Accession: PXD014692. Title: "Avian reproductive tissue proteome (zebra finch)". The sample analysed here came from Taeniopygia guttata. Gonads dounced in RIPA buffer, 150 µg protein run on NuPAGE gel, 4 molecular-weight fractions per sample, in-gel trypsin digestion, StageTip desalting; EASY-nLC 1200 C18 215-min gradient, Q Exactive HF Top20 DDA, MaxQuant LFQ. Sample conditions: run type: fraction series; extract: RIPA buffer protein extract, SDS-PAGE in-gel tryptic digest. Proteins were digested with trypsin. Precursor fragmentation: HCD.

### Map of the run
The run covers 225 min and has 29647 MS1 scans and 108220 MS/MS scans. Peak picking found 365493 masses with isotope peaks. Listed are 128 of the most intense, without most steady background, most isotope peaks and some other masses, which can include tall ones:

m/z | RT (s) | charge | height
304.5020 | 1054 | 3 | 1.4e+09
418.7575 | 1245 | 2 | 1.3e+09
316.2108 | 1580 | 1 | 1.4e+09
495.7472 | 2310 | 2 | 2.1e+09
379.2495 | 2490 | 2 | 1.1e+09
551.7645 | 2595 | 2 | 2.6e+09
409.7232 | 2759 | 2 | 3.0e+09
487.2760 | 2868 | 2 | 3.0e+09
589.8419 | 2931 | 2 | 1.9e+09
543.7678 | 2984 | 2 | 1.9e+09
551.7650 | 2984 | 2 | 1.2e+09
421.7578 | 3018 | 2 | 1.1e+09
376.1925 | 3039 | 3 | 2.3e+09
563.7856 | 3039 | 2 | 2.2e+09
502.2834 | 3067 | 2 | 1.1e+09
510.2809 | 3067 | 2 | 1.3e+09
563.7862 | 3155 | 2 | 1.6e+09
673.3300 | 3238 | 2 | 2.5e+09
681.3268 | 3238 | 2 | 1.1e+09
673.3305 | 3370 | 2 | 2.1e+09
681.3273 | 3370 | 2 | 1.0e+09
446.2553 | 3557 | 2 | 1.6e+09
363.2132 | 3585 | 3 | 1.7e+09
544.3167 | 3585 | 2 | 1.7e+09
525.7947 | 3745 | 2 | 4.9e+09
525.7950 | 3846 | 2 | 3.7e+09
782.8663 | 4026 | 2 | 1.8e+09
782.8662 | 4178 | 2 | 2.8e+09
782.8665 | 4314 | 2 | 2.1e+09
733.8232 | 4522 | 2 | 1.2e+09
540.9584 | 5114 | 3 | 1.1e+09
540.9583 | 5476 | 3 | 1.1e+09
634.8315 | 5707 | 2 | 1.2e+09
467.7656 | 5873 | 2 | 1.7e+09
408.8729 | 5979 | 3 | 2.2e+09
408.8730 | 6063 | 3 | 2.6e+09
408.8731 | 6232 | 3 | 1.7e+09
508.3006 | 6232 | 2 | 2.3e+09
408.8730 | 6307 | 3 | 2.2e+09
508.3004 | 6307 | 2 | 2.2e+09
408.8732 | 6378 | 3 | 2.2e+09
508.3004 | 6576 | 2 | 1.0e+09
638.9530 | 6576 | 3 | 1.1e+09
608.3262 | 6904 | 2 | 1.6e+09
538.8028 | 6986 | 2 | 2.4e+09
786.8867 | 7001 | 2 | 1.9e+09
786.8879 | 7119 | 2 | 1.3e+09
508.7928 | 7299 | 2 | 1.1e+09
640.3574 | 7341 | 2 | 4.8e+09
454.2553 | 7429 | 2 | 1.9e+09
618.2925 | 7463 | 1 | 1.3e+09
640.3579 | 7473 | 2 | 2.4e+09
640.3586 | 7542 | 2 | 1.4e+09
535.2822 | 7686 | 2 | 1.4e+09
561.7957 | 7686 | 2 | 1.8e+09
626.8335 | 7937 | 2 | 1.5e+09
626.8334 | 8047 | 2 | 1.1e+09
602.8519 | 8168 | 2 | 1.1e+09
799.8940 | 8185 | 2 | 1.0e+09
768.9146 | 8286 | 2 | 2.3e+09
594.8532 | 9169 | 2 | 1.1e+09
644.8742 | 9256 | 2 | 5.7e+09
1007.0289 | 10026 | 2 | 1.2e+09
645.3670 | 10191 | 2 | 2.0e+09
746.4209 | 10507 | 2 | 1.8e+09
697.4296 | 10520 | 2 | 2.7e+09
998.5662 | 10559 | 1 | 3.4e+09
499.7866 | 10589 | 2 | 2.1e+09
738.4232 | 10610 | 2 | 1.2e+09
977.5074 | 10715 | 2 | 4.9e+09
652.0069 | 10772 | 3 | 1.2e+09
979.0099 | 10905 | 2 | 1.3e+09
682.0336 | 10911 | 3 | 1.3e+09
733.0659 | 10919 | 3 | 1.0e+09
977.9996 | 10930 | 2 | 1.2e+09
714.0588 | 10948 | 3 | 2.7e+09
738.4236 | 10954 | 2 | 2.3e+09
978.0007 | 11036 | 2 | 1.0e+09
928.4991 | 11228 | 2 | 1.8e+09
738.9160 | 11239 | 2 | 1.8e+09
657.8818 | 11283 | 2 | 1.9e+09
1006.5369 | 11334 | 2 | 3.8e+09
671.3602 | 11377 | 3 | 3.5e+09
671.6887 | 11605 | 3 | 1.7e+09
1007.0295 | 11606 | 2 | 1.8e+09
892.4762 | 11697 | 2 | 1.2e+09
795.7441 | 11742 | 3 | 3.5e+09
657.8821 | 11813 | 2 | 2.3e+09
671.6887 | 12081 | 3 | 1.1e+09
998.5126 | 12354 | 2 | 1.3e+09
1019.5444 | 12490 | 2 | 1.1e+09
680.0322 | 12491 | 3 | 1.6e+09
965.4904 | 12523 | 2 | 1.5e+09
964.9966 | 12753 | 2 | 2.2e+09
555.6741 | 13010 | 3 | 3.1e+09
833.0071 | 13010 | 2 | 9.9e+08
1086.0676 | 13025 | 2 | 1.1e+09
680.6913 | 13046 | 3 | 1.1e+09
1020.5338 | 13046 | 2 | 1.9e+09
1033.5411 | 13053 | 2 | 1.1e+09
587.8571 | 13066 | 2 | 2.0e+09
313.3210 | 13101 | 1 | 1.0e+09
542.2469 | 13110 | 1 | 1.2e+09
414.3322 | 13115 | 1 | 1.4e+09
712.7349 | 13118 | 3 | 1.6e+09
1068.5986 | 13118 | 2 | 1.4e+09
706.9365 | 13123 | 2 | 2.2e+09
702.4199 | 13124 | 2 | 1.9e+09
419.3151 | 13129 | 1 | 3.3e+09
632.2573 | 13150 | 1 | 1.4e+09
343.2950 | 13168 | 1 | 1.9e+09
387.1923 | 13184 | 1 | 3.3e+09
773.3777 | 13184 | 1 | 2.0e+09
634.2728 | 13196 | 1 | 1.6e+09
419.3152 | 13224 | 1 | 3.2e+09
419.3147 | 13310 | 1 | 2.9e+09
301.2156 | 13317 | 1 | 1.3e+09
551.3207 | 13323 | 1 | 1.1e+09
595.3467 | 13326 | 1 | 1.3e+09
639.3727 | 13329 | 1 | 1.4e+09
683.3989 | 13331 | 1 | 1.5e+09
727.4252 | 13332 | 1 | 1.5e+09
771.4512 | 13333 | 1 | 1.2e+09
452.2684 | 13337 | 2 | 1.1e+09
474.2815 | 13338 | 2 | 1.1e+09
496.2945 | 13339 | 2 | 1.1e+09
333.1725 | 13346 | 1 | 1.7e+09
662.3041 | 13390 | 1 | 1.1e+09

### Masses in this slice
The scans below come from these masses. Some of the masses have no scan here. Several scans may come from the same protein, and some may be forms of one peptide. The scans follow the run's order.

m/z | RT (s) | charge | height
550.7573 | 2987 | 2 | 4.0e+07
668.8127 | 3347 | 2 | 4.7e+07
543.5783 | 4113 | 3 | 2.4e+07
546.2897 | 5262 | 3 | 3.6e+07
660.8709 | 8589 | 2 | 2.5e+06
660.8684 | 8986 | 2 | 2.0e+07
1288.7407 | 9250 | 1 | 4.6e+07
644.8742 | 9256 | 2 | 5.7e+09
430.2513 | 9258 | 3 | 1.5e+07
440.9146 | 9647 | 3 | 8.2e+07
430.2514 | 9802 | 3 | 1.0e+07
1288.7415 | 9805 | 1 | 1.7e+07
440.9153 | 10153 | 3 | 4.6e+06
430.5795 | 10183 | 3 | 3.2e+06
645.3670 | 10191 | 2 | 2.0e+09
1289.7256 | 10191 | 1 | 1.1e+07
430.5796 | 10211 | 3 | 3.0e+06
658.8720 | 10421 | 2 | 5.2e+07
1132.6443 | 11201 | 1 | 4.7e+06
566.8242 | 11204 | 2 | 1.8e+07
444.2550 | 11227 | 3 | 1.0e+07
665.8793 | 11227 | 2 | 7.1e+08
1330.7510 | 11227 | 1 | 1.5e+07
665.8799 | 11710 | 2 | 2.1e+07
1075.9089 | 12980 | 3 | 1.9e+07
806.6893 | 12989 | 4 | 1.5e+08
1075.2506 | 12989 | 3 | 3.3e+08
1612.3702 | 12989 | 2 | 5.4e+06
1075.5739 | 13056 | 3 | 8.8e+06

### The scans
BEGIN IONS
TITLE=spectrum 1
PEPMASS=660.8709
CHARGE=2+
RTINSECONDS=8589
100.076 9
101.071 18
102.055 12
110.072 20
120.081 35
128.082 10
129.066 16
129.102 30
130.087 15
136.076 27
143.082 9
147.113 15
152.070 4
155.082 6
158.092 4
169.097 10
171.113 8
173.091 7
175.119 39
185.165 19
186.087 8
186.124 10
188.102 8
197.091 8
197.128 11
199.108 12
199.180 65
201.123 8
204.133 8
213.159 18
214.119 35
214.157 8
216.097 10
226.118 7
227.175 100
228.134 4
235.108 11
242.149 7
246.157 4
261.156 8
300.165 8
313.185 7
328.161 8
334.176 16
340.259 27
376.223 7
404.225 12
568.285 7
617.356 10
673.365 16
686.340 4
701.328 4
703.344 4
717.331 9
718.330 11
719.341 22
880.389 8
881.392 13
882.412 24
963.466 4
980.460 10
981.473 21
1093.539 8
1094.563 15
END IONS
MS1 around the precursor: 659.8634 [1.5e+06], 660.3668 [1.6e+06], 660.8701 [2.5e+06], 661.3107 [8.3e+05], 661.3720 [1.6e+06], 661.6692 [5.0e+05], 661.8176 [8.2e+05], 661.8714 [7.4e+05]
Fragment annotation:
- y1, 175.119
- y3, 404.225
- y5, 719.341
- y6, 882.412
- y7, 981.473
- y8, 1094.563
- b2, 227.175
- b3, 340.259
- y1-NH3, 158.092
- y7-H2O, 963.466
- a2, 199.180
- internal IVY, 376.223
- immonium Q, 101.071
- immonium Y, 136.076
Peptide call: LLIVYPW(diox)TQR
Probability: 0.85

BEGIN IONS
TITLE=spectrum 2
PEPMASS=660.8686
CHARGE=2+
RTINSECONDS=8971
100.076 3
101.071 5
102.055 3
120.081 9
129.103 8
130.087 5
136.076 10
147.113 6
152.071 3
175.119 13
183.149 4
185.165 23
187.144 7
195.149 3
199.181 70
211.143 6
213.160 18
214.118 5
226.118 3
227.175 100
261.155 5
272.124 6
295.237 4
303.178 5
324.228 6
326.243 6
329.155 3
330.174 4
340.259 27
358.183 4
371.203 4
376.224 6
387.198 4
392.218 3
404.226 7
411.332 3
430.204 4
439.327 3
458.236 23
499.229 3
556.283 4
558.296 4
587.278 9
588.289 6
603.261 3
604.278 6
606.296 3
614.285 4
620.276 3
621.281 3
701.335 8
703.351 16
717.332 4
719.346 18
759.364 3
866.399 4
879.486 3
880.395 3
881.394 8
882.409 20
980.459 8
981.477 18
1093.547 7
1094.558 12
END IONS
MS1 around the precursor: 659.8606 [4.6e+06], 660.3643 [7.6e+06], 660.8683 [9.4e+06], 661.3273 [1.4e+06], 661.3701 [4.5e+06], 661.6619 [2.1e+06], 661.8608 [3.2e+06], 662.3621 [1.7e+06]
Same precursor as scan 1, but 6 min later. The peaks in common include that scan's b2, b3, y1, y3, y5, y6, y7 and y8.
Fragment annotation:
- y1, 175.119
- y2, 303.178
- y3, 404.226
- y5, 719.346
- y6, 882.409
- y7, 981.477
- y8, 1094.558
- b2, 227.175
- b3, 340.259
- b4, 439.327
- y3-NH3, 387.198
- y4-H2O, 604.278
- y5-H2O, 701.335
- a2, 199.181
- a4, 411.332
- internal IV-CO, 185.165
- internal IV, 213.160
- internal LIV, 326.243
- internal IVY, 376.224
- immonium Q, 101.071
- immonium Y, 136.076
Peptide call: LLIVYPW(diox)TQR
Probability: 0.90

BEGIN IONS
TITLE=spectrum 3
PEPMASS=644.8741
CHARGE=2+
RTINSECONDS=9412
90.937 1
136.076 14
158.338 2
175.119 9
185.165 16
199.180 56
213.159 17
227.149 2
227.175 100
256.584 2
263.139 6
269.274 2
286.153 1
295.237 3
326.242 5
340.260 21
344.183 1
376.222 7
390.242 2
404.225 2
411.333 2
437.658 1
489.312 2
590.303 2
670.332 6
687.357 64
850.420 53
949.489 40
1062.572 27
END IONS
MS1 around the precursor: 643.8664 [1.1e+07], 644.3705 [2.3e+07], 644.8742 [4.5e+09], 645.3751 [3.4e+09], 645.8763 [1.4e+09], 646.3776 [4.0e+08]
Relative to scan 2, this peptide measures about 31.99 Da lighter. Shared peaks include scan 2's b2, b3, y1 and y3. Shifted by that mass: that scan's y5 to 687.357, y6 to 850.420, y7 to 949.489, y8 to 1062.572.
Fragment annotation:
- y1, 175.119
- y3, 404.225
- y4, 590.303
- y5, 687.357
- y5++, 344.183
- y6, 850.420
- y7, 949.489
- y8, 1062.572
- b2, 227.175
- b3, 340.260
- y2-NH3, 286.153
- y5-NH3, 670.332
- a2, 199.180
- internal IV-CO, 185.165
- internal IV, 213.159
- internal VY, 263.139
- internal LIV, 326.242
- internal IVY, 376.222
- immonium Y, 136.076
Peptide call: LLIVYPWTQR
Probability: 0.99

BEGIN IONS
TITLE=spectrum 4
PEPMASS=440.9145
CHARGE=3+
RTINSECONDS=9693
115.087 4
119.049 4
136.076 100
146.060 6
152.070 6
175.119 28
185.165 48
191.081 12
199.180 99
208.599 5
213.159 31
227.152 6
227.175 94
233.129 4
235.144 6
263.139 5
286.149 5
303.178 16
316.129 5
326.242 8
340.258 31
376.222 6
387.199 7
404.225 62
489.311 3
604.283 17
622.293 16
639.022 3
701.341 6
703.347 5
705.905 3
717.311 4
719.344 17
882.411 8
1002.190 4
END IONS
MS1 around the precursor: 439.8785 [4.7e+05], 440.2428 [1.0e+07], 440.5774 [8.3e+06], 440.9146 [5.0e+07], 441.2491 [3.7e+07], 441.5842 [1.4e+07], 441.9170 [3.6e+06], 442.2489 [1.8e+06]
The same neutral mass as scan 2, at another charge, but 12 min later. Shared peaks include that scan's b2, b3, y1, y2, y3, y5 and y6.
Fragment annotation:
- y1, 175.119
- y2, 303.178
- y3, 404.225
- y4, 622.293
- y5, 719.344
- y6, 882.411
- b2, 227.175
- b3, 340.258
- y2-NH3, 286.149
- y3-NH3, 387.199
- y4-H2O, 604.283
- y5-H2O, 701.341
- a2, 199.180
- internal IV-CO, 185.165
- internal IV, 213.159
- internal VY-CO, 235.144
- internal VY, 263.139
- internal PW(diox), 316.129
- internal LIV, 326.242
- internal IVY, 376.222
- immonium Y, 136.076
Peptide call: LLIVYPW(diox)TQR
Probability: 0.90

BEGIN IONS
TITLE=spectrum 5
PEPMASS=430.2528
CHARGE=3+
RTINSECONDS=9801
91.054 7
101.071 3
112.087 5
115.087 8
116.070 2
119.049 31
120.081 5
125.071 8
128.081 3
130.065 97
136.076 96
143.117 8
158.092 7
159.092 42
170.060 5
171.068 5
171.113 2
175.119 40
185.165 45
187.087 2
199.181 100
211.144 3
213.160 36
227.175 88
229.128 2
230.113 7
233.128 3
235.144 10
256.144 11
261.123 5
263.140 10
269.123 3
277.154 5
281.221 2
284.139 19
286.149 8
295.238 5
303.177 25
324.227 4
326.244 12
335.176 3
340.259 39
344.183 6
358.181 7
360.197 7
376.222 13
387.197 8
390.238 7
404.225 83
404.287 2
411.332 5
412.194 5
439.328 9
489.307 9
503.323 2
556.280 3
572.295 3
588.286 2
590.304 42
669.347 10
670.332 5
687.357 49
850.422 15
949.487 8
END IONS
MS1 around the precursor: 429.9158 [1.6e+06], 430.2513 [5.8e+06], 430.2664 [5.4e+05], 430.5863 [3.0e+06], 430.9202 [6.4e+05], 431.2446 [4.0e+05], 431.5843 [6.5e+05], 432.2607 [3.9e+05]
The same neutral mass as scan 3, at another charge, but 6 min later. Recurring here: scan 3's b3, y1, y3, y4, y5, y5++, y6 and y7.
Fragment annotation:
- y1, 175.119
- y2, 303.177
- y3, 404.225
- y4, 590.304
- y5, 687.357
- y5++, 344.183
- y6, 850.422
- y7, 949.487
- b2, 227.175
- b3, 340.259
- b4, 439.328
- y1-NH3, 158.092
- y2-NH3, 286.149
- y3-NH3, 387.197
- y4-H2O, 572.295
- y5-H2O, 669.347
- y5-NH3, 670.332
- y5-H2O++, 335.176
- a2, 199.181
- a4, 411.332
- internal IV-CO, 185.165
- internal IV, 213.160
- internal TQ, 230.113
- internal YP-CO, 233.128
- internal VY-CO, 235.144
- internal PW-CO, 256.144
- internal YP, 261.123
- internal VY, 263.140
- internal PW, 284.139
- internal LIV, 326.244
- internal IVY, 376.222
- internal LIVY, 489.307
- immonium Q, 101.071
- immonium R-NH3, 112.087
- immonium Y, 136.076
- immonium W, 159.092
Peptide call: LLIVYPWTQR
Probability: 0.99

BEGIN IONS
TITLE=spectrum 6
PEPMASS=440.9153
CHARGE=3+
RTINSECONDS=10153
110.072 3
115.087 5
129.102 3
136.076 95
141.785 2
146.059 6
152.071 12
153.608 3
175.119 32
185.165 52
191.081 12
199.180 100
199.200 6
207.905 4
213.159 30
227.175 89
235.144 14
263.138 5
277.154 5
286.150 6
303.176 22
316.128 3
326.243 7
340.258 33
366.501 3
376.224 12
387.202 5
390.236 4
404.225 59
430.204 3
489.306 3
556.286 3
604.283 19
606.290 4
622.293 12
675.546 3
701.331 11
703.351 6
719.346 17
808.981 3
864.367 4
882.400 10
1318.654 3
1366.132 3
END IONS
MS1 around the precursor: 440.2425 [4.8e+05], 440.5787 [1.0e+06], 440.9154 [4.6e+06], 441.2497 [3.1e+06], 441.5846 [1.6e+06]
Same neutral mass as scan 2, in a different charge state, but 20 min later. The peaks in common include that scan's b2, b3, y1, y2, y3, y5 and y6.
Fragment annotation:
- y1, 175.119
- y2, 303.176
- y3, 404.225
- y4, 622.293
- y5, 719.346
- y6, 882.400
- b2, 227.175
- b3, 340.258
- y2-NH3, 286.150
- y3-NH3, 387.202
- y4-H2O, 604.283
- y5-H2O, 701.331
- a2, 199.180
- internal IV-CO, 185.165
- internal IV, 213.159
- internal VY-CO, 235.144
- internal VY, 263.138
- internal PW(diox), 316.128
- internal LIV, 326.243
- internal IVY, 376.224
- internal LIVY, 489.306
- immonium Y, 136.076
Peptide call: LLIVYPW(diox)TQR
Probability: 0.90

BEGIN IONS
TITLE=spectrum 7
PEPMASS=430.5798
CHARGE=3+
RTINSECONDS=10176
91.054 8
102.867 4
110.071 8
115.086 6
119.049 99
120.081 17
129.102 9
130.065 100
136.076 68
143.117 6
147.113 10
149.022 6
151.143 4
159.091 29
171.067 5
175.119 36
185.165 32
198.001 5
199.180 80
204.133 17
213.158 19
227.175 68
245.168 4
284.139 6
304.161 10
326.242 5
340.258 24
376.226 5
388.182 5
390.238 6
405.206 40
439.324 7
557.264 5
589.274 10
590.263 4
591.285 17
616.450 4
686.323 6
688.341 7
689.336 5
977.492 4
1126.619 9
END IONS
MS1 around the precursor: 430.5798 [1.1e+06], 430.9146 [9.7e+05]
Against scan 5, the neutral mass is about 0.98 Da heavier. Shared peaks include that scan's b2, b3, b4 and y1. Shifted by that mass: scan 5's y2 to 304.161, y3 to 405.206, y4 to 591.285, y5 to 688.341.
Fragment annotation:
- y1, 175.119
- y2, 304.161
- y3, 405.206
- y4, 591.285
- y5, 688.341
- b2, 227.175
- b3, 340.258
- b4, 439.324
- y3-NH3, 388.182
- a2, 199.180
- internal IV-CO, 185.165
- internal IV, 213.158
- internal PW, 284.139
- internal LIV, 326.242
- immonium Y, 136.076
- immonium W, 159.091
Peptide call: LLIVYPWTQ(deam)R
Probability: 0.99

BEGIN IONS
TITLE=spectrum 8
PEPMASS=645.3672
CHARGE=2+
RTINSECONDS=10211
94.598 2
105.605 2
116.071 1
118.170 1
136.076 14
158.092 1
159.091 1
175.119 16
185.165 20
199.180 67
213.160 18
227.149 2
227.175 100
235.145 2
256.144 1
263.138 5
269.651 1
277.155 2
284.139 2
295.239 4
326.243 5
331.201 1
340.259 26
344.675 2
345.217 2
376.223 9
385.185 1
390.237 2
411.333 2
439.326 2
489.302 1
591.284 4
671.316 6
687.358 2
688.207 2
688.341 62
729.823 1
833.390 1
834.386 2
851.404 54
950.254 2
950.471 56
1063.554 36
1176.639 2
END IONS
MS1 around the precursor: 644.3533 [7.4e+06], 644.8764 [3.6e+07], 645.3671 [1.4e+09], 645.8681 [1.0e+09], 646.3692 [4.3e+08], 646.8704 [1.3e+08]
The same neutral mass as scan 7, in a different charge state. Shared peaks include scan 7's b2, b3, b4, y1, y4 and y5.
Fragment annotation:
- y1, 175.119
- y4, 591.284
- y5, 688.341
- y5++, 344.675
- y6, 851.404
- y7, 950.471
- y8, 1063.554
- y9, 1176.639
- b2, 227.175
- b3, 340.259
- b4, 439.326
- y1-NH3, 158.092
- y5-NH3, 671.316
- y6-H2O, 833.390
- a2, 199.180
- a4, 411.333
- internal IV-CO, 185.165
- internal IV, 213.160
- internal VY-CO, 235.145
- internal PW-CO, 256.144
- internal VY, 263.138
- internal PW, 284.139
- internal LIV, 326.243
- internal IVY, 376.223
- internal PWT, 385.185
- immonium Y, 136.076
- immonium W, 159.091
Peptide call: LLIVYPWTQ(deam)R
Probability: 0.95

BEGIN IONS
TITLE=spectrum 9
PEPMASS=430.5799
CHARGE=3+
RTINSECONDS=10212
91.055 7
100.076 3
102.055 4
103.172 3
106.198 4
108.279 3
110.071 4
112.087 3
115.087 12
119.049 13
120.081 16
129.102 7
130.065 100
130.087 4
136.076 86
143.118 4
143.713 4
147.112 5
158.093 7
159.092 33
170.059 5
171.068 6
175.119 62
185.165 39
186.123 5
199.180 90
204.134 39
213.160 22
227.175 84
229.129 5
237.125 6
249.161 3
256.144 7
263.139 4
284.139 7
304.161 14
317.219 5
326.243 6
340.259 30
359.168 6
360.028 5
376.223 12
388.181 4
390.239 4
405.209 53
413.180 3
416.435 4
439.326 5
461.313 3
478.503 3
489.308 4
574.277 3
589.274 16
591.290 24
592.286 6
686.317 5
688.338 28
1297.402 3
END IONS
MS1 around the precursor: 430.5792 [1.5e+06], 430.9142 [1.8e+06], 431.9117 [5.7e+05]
Same precursor as scan 7. Shared peaks include scan 7's b2, b3, b4, y1, y2, y3, y4 and y5.
Fragment annotation:
- y1, 175.119
- y2, 304.161
- y3, 405.209
- y4, 591.290
- y5, 688.338
- b2, 227.175
- b3, 340.259
- b4, 439.326
- y1-NH3, 158.093
- y3-NH3, 388.181
- a2, 199.180
- internal IV-CO, 185.165
- internal IV, 213.160
- internal PW-CO, 256.144
- internal VY, 263.139
- internal PW, 284.139
- internal LIV, 326.243
- internal IVY, 376.223
- internal LIVY, 489.308
- immonium R-NH3, 112.087
- immonium Y, 136.076
- immonium W, 159.092
Peptide call: LLIVYPWTQ(deam)R
Probability: 0.99

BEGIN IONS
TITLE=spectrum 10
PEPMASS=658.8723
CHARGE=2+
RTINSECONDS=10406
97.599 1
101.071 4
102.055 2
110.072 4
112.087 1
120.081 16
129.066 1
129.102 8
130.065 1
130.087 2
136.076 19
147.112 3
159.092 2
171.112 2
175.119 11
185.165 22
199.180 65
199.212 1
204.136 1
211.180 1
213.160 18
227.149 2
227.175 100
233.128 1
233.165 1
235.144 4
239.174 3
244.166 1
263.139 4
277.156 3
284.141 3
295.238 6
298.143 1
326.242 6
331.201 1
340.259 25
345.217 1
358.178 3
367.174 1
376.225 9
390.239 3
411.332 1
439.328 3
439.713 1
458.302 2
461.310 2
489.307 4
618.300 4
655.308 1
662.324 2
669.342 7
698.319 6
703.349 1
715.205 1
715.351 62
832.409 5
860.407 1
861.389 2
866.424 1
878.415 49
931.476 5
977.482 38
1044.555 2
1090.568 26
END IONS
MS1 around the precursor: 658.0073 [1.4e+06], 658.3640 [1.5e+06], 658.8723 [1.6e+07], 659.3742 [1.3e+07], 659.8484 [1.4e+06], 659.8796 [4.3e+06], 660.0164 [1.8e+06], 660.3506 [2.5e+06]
Compared with scan 5, this peptide measures about 27.99 Da heavier. Recurring here: that scan's b2, b3, b4 and y1. Shifted by that mass, divided by the ion's charge: scan 5's y4 to 618.300, y5 to 715.351, y5++ to 358.178, y6 to 878.415, y7 to 977.482.
Fragment annotation:
- y1, 175.119
- y4, 618.300
- y5, 715.351
- y5++, 358.178
- y6, 878.415
- y6++, 439.713
- y7, 977.482
- y8, 1090.568
- b2, 227.175
- b3, 340.259
- b4, 439.328
- y5-NH3, 698.319
- y6-H2O, 860.407
- y6-NH3, 861.389
- a2, 199.180
- a4, 411.332
- internal IV-CO, 185.165
- internal IV, 213.160
- internal VY-CO, 235.144
- internal VY, 263.139
- internal PW, 284.141
- internal LIV, 326.242
- internal IVY, 376.225
- internal LIVY, 489.307
- immonium Q, 101.071
- immonium R-NH3, 112.087
- immonium Y, 136.076
- immonium W, 159.092
Peptide call: LLIVYPWT(fo)QR
Probability: 0.85

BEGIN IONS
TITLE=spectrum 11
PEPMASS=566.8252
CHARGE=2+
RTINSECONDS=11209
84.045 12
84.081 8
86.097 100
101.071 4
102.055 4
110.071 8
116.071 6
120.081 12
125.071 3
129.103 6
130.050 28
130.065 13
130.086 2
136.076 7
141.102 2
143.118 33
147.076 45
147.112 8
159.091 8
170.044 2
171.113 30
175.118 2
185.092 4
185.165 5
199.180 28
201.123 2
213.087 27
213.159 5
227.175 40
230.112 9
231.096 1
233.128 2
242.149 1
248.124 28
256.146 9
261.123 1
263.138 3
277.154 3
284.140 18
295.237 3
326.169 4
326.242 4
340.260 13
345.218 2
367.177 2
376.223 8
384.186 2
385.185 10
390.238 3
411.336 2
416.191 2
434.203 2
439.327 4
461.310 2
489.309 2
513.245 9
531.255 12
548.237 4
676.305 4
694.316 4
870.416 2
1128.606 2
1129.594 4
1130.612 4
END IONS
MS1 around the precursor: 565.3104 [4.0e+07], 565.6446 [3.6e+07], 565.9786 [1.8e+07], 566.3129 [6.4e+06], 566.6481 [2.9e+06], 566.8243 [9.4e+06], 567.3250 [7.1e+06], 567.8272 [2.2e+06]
Against scan 3, the neutral mass is about 156.10 Da lighter. Shared peaks include scan 3's b2 and b3. Moved by the same mass: that scan's y3 to 248.124 (y2 here), y4 to 434.203 (y3 here), y5 to 531.255 (y4 here), y6 to 694.316 (y5 here).
Fragment annotation:
- y1, 147.076
- y2, 248.124
- y3, 434.203
- y4, 531.255
- y5, 694.316
- b2, 227.175
- b3, 340.260
- b4, 439.327
- y1-NH3, 130.050
- y2-H2O, 230.112
- y2-NH3, 231.096
- y3-H2O, 416.191
- y4-H2O, 513.245
- y5-H2O, 676.305
- a2, 199.180
- a4, 411.336
- internal IV-CO, 185.165
- internal IV, 213.159
- internal YP-CO, 233.128
- internal PW-CO, 256.146
- internal YP, 261.123
- internal VY, 263.138
- internal PW, 284.140
- internal LIV, 326.242
- internal PWT-H2O, 367.177
- internal IVY, 376.223
- internal PWT, 385.185
- internal LIVY, 489.309
- immonium Q-NH3, 84.045
- immonium L/I, 86.097
- immonium Q, 101.071
- immonium Y, 136.076
- immonium W, 159.091
Peptide call: LLIVYPWTQ
Probability: 0.99

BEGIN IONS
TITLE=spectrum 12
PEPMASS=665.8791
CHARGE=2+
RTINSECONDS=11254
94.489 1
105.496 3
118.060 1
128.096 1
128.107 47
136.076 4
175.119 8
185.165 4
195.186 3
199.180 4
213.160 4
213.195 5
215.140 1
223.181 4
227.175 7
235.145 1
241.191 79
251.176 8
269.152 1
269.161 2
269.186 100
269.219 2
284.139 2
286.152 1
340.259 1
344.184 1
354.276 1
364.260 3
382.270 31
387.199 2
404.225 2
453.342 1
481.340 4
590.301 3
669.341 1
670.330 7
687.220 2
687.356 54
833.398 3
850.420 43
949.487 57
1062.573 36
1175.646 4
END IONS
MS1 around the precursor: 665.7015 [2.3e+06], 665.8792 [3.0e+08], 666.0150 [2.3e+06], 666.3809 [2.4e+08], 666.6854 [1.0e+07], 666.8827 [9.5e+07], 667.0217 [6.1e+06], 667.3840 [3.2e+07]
Against scan 5, the neutral mass is about 42.01 Da heavier. Recurring here: that scan's y1, y3, y4, y5, y5++, y6 and y7. Moved by the same mass: that scan's b2 to 269.186, b3 to 382.270, b4 to 481.340.
Fragment annotation:
- y1, 175.119
- y3, 404.225
- y4, 590.301
- y5, 687.356
- y5++, 344.184
- y6, 850.420
- y7, 949.487
- y8, 1062.573
- b2, 269.186
- b3, 382.270
- b4, 481.340
- y2-NH3, 286.152
- y3-NH3, 387.199
- y5-H2O, 669.341
- y5-NH3, 670.330
- y6-NH3, 833.398
- b2-H2O, 251.176
- b3-H2O, 364.260
- a1, 128.107
- a2, 241.191
- a3, 354.276
- a4, 453.342
- internal IV-CO, 185.165
- internal LI-CO, 199.180
- internal IV, 213.160
- internal LI, 227.175
- internal PW, 284.139
- immonium Y, 136.076
Peptide call: (ac)-LLIVYPWTQR
Probability: 0.85

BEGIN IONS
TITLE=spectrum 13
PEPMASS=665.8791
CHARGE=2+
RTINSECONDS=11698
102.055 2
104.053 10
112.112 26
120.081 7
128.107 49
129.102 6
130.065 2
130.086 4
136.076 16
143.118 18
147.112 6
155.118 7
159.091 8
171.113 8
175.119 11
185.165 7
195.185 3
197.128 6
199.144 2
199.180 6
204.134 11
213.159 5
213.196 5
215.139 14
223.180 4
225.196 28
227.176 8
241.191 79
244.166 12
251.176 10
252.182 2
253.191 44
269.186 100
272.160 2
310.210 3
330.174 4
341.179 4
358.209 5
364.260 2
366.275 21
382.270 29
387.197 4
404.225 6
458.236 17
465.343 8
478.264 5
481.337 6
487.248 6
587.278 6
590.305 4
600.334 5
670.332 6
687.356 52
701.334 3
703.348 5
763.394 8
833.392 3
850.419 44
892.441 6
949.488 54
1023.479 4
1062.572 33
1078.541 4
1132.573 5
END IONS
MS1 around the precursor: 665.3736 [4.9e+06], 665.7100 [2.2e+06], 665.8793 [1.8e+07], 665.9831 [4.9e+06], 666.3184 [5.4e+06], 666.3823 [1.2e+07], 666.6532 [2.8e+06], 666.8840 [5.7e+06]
The same precursor as scan 12, but 7 min later. The peaks in common include scan 12's b4, y1, y3, y4, y5, y6, y7 and y8.
Fragment annotation:
- y1, 175.119
- y3, 404.225
- y4, 590.305
- y5, 687.356
- y6, 850.419
- y7, 949.488
- y8, 1062.572
- b2, 269.186
- b3, 382.270
- b4, 481.337
- y3-NH3, 387.197
- y5-NH3, 670.332
- y6-NH3, 833.392
- b2-H2O, 251.176
- b3-H2O, 364.260
- a1, 128.107
- a2, 241.191
- internal IV-CO, 185.165
- internal LI-CO, 199.180
- internal IV, 213.159
- internal LI, 227.176
- immonium Y, 136.076
- immonium W, 159.091
Peptide call: (ac)-LLIVYPWTQR
Probability: 0.75

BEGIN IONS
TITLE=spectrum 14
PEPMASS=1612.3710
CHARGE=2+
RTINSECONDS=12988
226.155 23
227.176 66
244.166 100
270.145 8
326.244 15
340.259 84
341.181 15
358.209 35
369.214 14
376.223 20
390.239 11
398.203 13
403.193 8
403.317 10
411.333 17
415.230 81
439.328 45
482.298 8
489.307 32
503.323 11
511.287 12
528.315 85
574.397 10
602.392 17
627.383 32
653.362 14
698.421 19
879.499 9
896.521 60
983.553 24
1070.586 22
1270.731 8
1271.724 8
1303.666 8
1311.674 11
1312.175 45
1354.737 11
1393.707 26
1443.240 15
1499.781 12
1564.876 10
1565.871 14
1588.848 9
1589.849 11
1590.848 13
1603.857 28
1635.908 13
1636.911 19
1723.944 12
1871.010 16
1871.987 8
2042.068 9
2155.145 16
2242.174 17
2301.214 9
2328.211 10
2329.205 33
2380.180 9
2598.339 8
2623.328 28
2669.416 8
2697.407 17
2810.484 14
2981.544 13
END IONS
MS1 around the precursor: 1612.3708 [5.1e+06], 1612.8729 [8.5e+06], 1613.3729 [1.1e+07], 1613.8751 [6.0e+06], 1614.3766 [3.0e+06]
Compared with scan 5, the neutral mass is about 1934.99 Da heavier. Shared peaks include scan 5's b2, b3 and b4. Moved by the same mass, divided by the ion's charge: scan 5's y5++ to 1311.674 (y24++ here).
Fragment annotation:
- y2, 244.166
- y3, 358.209
- y4, 415.230
- y5, 528.315
- y6, 627.383
- y7, 698.421
- y9, 896.521
- y10, 983.553
- y11, 1070.586
- y14, 1354.737
- y16, 1588.848
- y24++, 1311.674
- b2, 227.176
- b3, 340.259
- b4, 439.328
- b5, 602.392
- b10, 1270.731
- b12, 1564.876
- b13, 1635.908
- b20, 2328.211
- y2-H2O, 226.155
- y3-NH3, 341.181
- y4-NH3, 398.203
- y5-NH3, 511.287
- y9-NH3, 879.499
- a4, 411.333
- a5, 574.397
- precursor-NH3++, 1603.857
- internal PTA, 270.145
- internal LIV, 326.244
- internal PTAV, 369.214
- internal IVY, 376.223
- internal PTAVL, 482.298
- internal LIVY, 489.307
- b10 isotope, 1271.724
- b12 isotope, 1565.871
- y16 isotope, 1589.849
- y16 2nd isotope, 1590.848
- b13 isotope, 1636.911
Peptide call: LLIVYPWTQRFFASFGNLSSPTAVLGNPK
Probability: 0.99

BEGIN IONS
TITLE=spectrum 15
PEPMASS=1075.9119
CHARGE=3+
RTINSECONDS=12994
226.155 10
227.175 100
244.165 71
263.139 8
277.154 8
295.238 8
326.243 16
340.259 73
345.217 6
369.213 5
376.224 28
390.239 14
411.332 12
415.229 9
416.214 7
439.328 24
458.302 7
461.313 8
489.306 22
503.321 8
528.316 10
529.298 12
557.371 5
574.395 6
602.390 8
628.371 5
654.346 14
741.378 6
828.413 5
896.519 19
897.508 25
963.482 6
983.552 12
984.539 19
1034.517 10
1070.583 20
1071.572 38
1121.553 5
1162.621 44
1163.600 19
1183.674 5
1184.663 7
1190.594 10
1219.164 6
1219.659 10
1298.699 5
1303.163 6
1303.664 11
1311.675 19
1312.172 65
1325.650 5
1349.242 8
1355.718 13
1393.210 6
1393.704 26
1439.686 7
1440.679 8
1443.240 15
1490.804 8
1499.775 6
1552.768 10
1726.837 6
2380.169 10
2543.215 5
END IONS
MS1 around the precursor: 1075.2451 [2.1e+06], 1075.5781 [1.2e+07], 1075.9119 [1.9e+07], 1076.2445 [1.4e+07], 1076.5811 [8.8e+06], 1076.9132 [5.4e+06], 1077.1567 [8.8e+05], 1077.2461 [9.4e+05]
Fragment annotation:
- y2, 244.165
- y4, 416.214
- y5, 529.298
- y6, 628.371
- y9, 897.508
- y10, 984.539
- y11, 1071.572
- y12, 1184.663
- y13, 1298.699
- y14, 1355.718
- y24++, 1312.172
- y25++, 1393.704
- y26++, 1443.240
- y27++, 1499.775
- b2, 227.175
- b3, 340.259
- b4, 439.328
- b5, 602.390
- y2-H2O, 226.155
- y24-H2O++, 1303.163
- y24-NH3++, 1303.664
- a4, 411.332
- a5, 574.395
- internal VY, 263.139
- internal LIV, 326.243
- internal PTAV, 369.213
- internal IVY, 376.224
- internal LIVY, 489.306
Peptide call: LLIVYPWTQRFFASFGNLSSPTAVLGN(deam)PK as its M+1 isotope
Probability: 0.85

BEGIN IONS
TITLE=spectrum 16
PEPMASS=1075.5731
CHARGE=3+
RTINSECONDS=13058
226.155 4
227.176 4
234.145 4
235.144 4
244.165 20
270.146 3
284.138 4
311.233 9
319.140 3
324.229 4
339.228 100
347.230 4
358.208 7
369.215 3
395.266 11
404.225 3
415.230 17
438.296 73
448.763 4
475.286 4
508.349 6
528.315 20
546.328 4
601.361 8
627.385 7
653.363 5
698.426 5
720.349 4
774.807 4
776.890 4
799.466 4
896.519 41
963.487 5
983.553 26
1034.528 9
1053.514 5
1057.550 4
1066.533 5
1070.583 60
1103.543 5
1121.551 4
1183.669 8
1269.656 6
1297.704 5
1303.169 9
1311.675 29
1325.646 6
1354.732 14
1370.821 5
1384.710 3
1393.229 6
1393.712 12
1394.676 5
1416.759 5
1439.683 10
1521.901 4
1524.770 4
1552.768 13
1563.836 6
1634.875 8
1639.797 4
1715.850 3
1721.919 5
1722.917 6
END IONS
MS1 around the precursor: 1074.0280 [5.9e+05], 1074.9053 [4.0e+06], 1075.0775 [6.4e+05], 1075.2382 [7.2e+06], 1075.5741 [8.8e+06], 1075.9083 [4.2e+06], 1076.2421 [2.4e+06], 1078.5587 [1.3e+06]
Fragment annotation:
- y2, 244.165
- y3, 358.208
- y4, 415.230
- y5, 528.315
- y6, 627.385
- y7, 698.426
- y8, 799.466
- y9, 896.519
- y9++, 448.763
- y10, 983.553
- y11, 1070.583
- y12, 1183.669
- y13, 1297.704
- y14, 1354.732
- y24++, 1311.675
- b2, 227.176
- y2-H2O, 226.155
- y24-NH3++, 1303.169
- internal PTA, 270.146
- internal PW, 284.138
- internal FGN, 319.140
- internal PTAV, 369.215
Peptide call: LLIVYPWTQRFFASFGNLSSPTAVLGNPK as its M+1 isotope
Probability: 0.90

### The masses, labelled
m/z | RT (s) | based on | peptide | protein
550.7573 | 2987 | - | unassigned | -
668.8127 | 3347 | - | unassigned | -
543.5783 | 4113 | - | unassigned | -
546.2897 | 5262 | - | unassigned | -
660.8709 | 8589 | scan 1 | LLIVYPW(diox)TQR | Hemoglobin subunit beta (B5G106) (or a close relative)
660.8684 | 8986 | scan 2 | LLIVYPW(diox)TQR | Hemoglobin subunit beta (B5G106) (or a close relative)
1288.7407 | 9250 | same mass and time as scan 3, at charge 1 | LLIVYPWTQR | Hemoglobin subunit beta (B5G106) (or a close relative)
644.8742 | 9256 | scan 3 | LLIVYPWTQR | Hemoglobin subunit beta (B5G106) (or a close relative)
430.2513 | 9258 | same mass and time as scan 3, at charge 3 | LLIVYPWTQR | Hemoglobin subunit beta (B5G106) (or a close relative)
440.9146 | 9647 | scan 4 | LLIVYPW(diox)TQR | Hemoglobin subunit beta (B5G106) (or a close relative)
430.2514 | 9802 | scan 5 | LLIVYPWTQR | Hemoglobin subunit beta (B5G106) (or a close relative)
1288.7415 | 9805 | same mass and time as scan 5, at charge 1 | LLIVYPWTQR | Hemoglobin subunit beta (B5G106) (or a close relative)
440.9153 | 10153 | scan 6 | LLIVYPW(diox)TQR | Hemoglobin subunit beta (B5G106) (or a close relative)
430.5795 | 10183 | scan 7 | LLIVYPWTQ(deam)R | Hemoglobin subunit beta (B5G106) (or a close relative)
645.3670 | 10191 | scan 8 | LLIVYPWTQ(deam)R | Hemoglobin subunit beta (B5G106) (or a close relative)
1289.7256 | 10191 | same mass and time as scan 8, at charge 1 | LLIVYPWTQ(deam)R | Hemoglobin subunit beta (B5G106) (or a close relative)
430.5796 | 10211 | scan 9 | LLIVYPWTQ(deam)R | Hemoglobin subunit beta (B5G106) (or a close relative)
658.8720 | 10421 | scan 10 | LLIVYPWT(fo)QR | Hemoglobin subunit beta (B5G106) (or a close relative)
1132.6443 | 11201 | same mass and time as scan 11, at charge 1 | LLIVYPWTQ | Hemoglobin subunit beta (B5G106) (or a close relative)
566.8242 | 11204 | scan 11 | LLIVYPWTQ | Hemoglobin subunit beta (B5G106) (or a close relative)
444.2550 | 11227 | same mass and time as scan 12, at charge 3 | (ac)-LLIVYPWTQR | Hemoglobin subunit beta (B5G106) (or a close relative)
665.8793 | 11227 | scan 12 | (ac)-LLIVYPWTQR | Hemoglobin subunit beta (B5G106) (or a close relative)
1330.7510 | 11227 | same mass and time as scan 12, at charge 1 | (ac)-LLIVYPWTQR | Hemoglobin subunit beta (B5G106) (or a close relative)
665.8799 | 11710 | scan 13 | (ac)-LLIVYPWTQR (uncertain) | Hemoglobin subunit beta (B5G106) (or a close relative), if the peptide is right
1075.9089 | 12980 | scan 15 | LLIVYPWTQRFFASFGNLSSPTAVLGN(deam)PK as its M+1 isotope | Hemoglobin subunit beta (B5G106) (or a close relative)
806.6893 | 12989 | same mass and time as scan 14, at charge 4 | LLIVYPWTQRFFASFGNLSSPTAVLGNPK | Hemoglobin subunit beta (B5G106) (or a close relative)
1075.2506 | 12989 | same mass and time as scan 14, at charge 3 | LLIVYPWTQRFFASFGNLSSPTAVLGNPK | Hemoglobin subunit beta (B5G106) (or a close relative)
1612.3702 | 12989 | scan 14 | LLIVYPWTQRFFASFGNLSSPTAVLGNPK | Hemoglobin subunit beta (B5G106) (or a close relative)
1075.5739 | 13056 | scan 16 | LLIVYPWTQRFFASFGNLSSPTAVLGNPK as its M+1 isotope | Hemoglobin subunit beta (B5G106) (or a close relative)

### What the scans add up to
- Scans 1, 2, 3, 4, 5, 6, 7, 8, 9, 10, 11, 12, 14, 15 and 16: 3 peptides of Hemoglobin subunit beta (B5G106). These scans cover residues 32-60 of its 147 residues. Scan 13 may belong here too.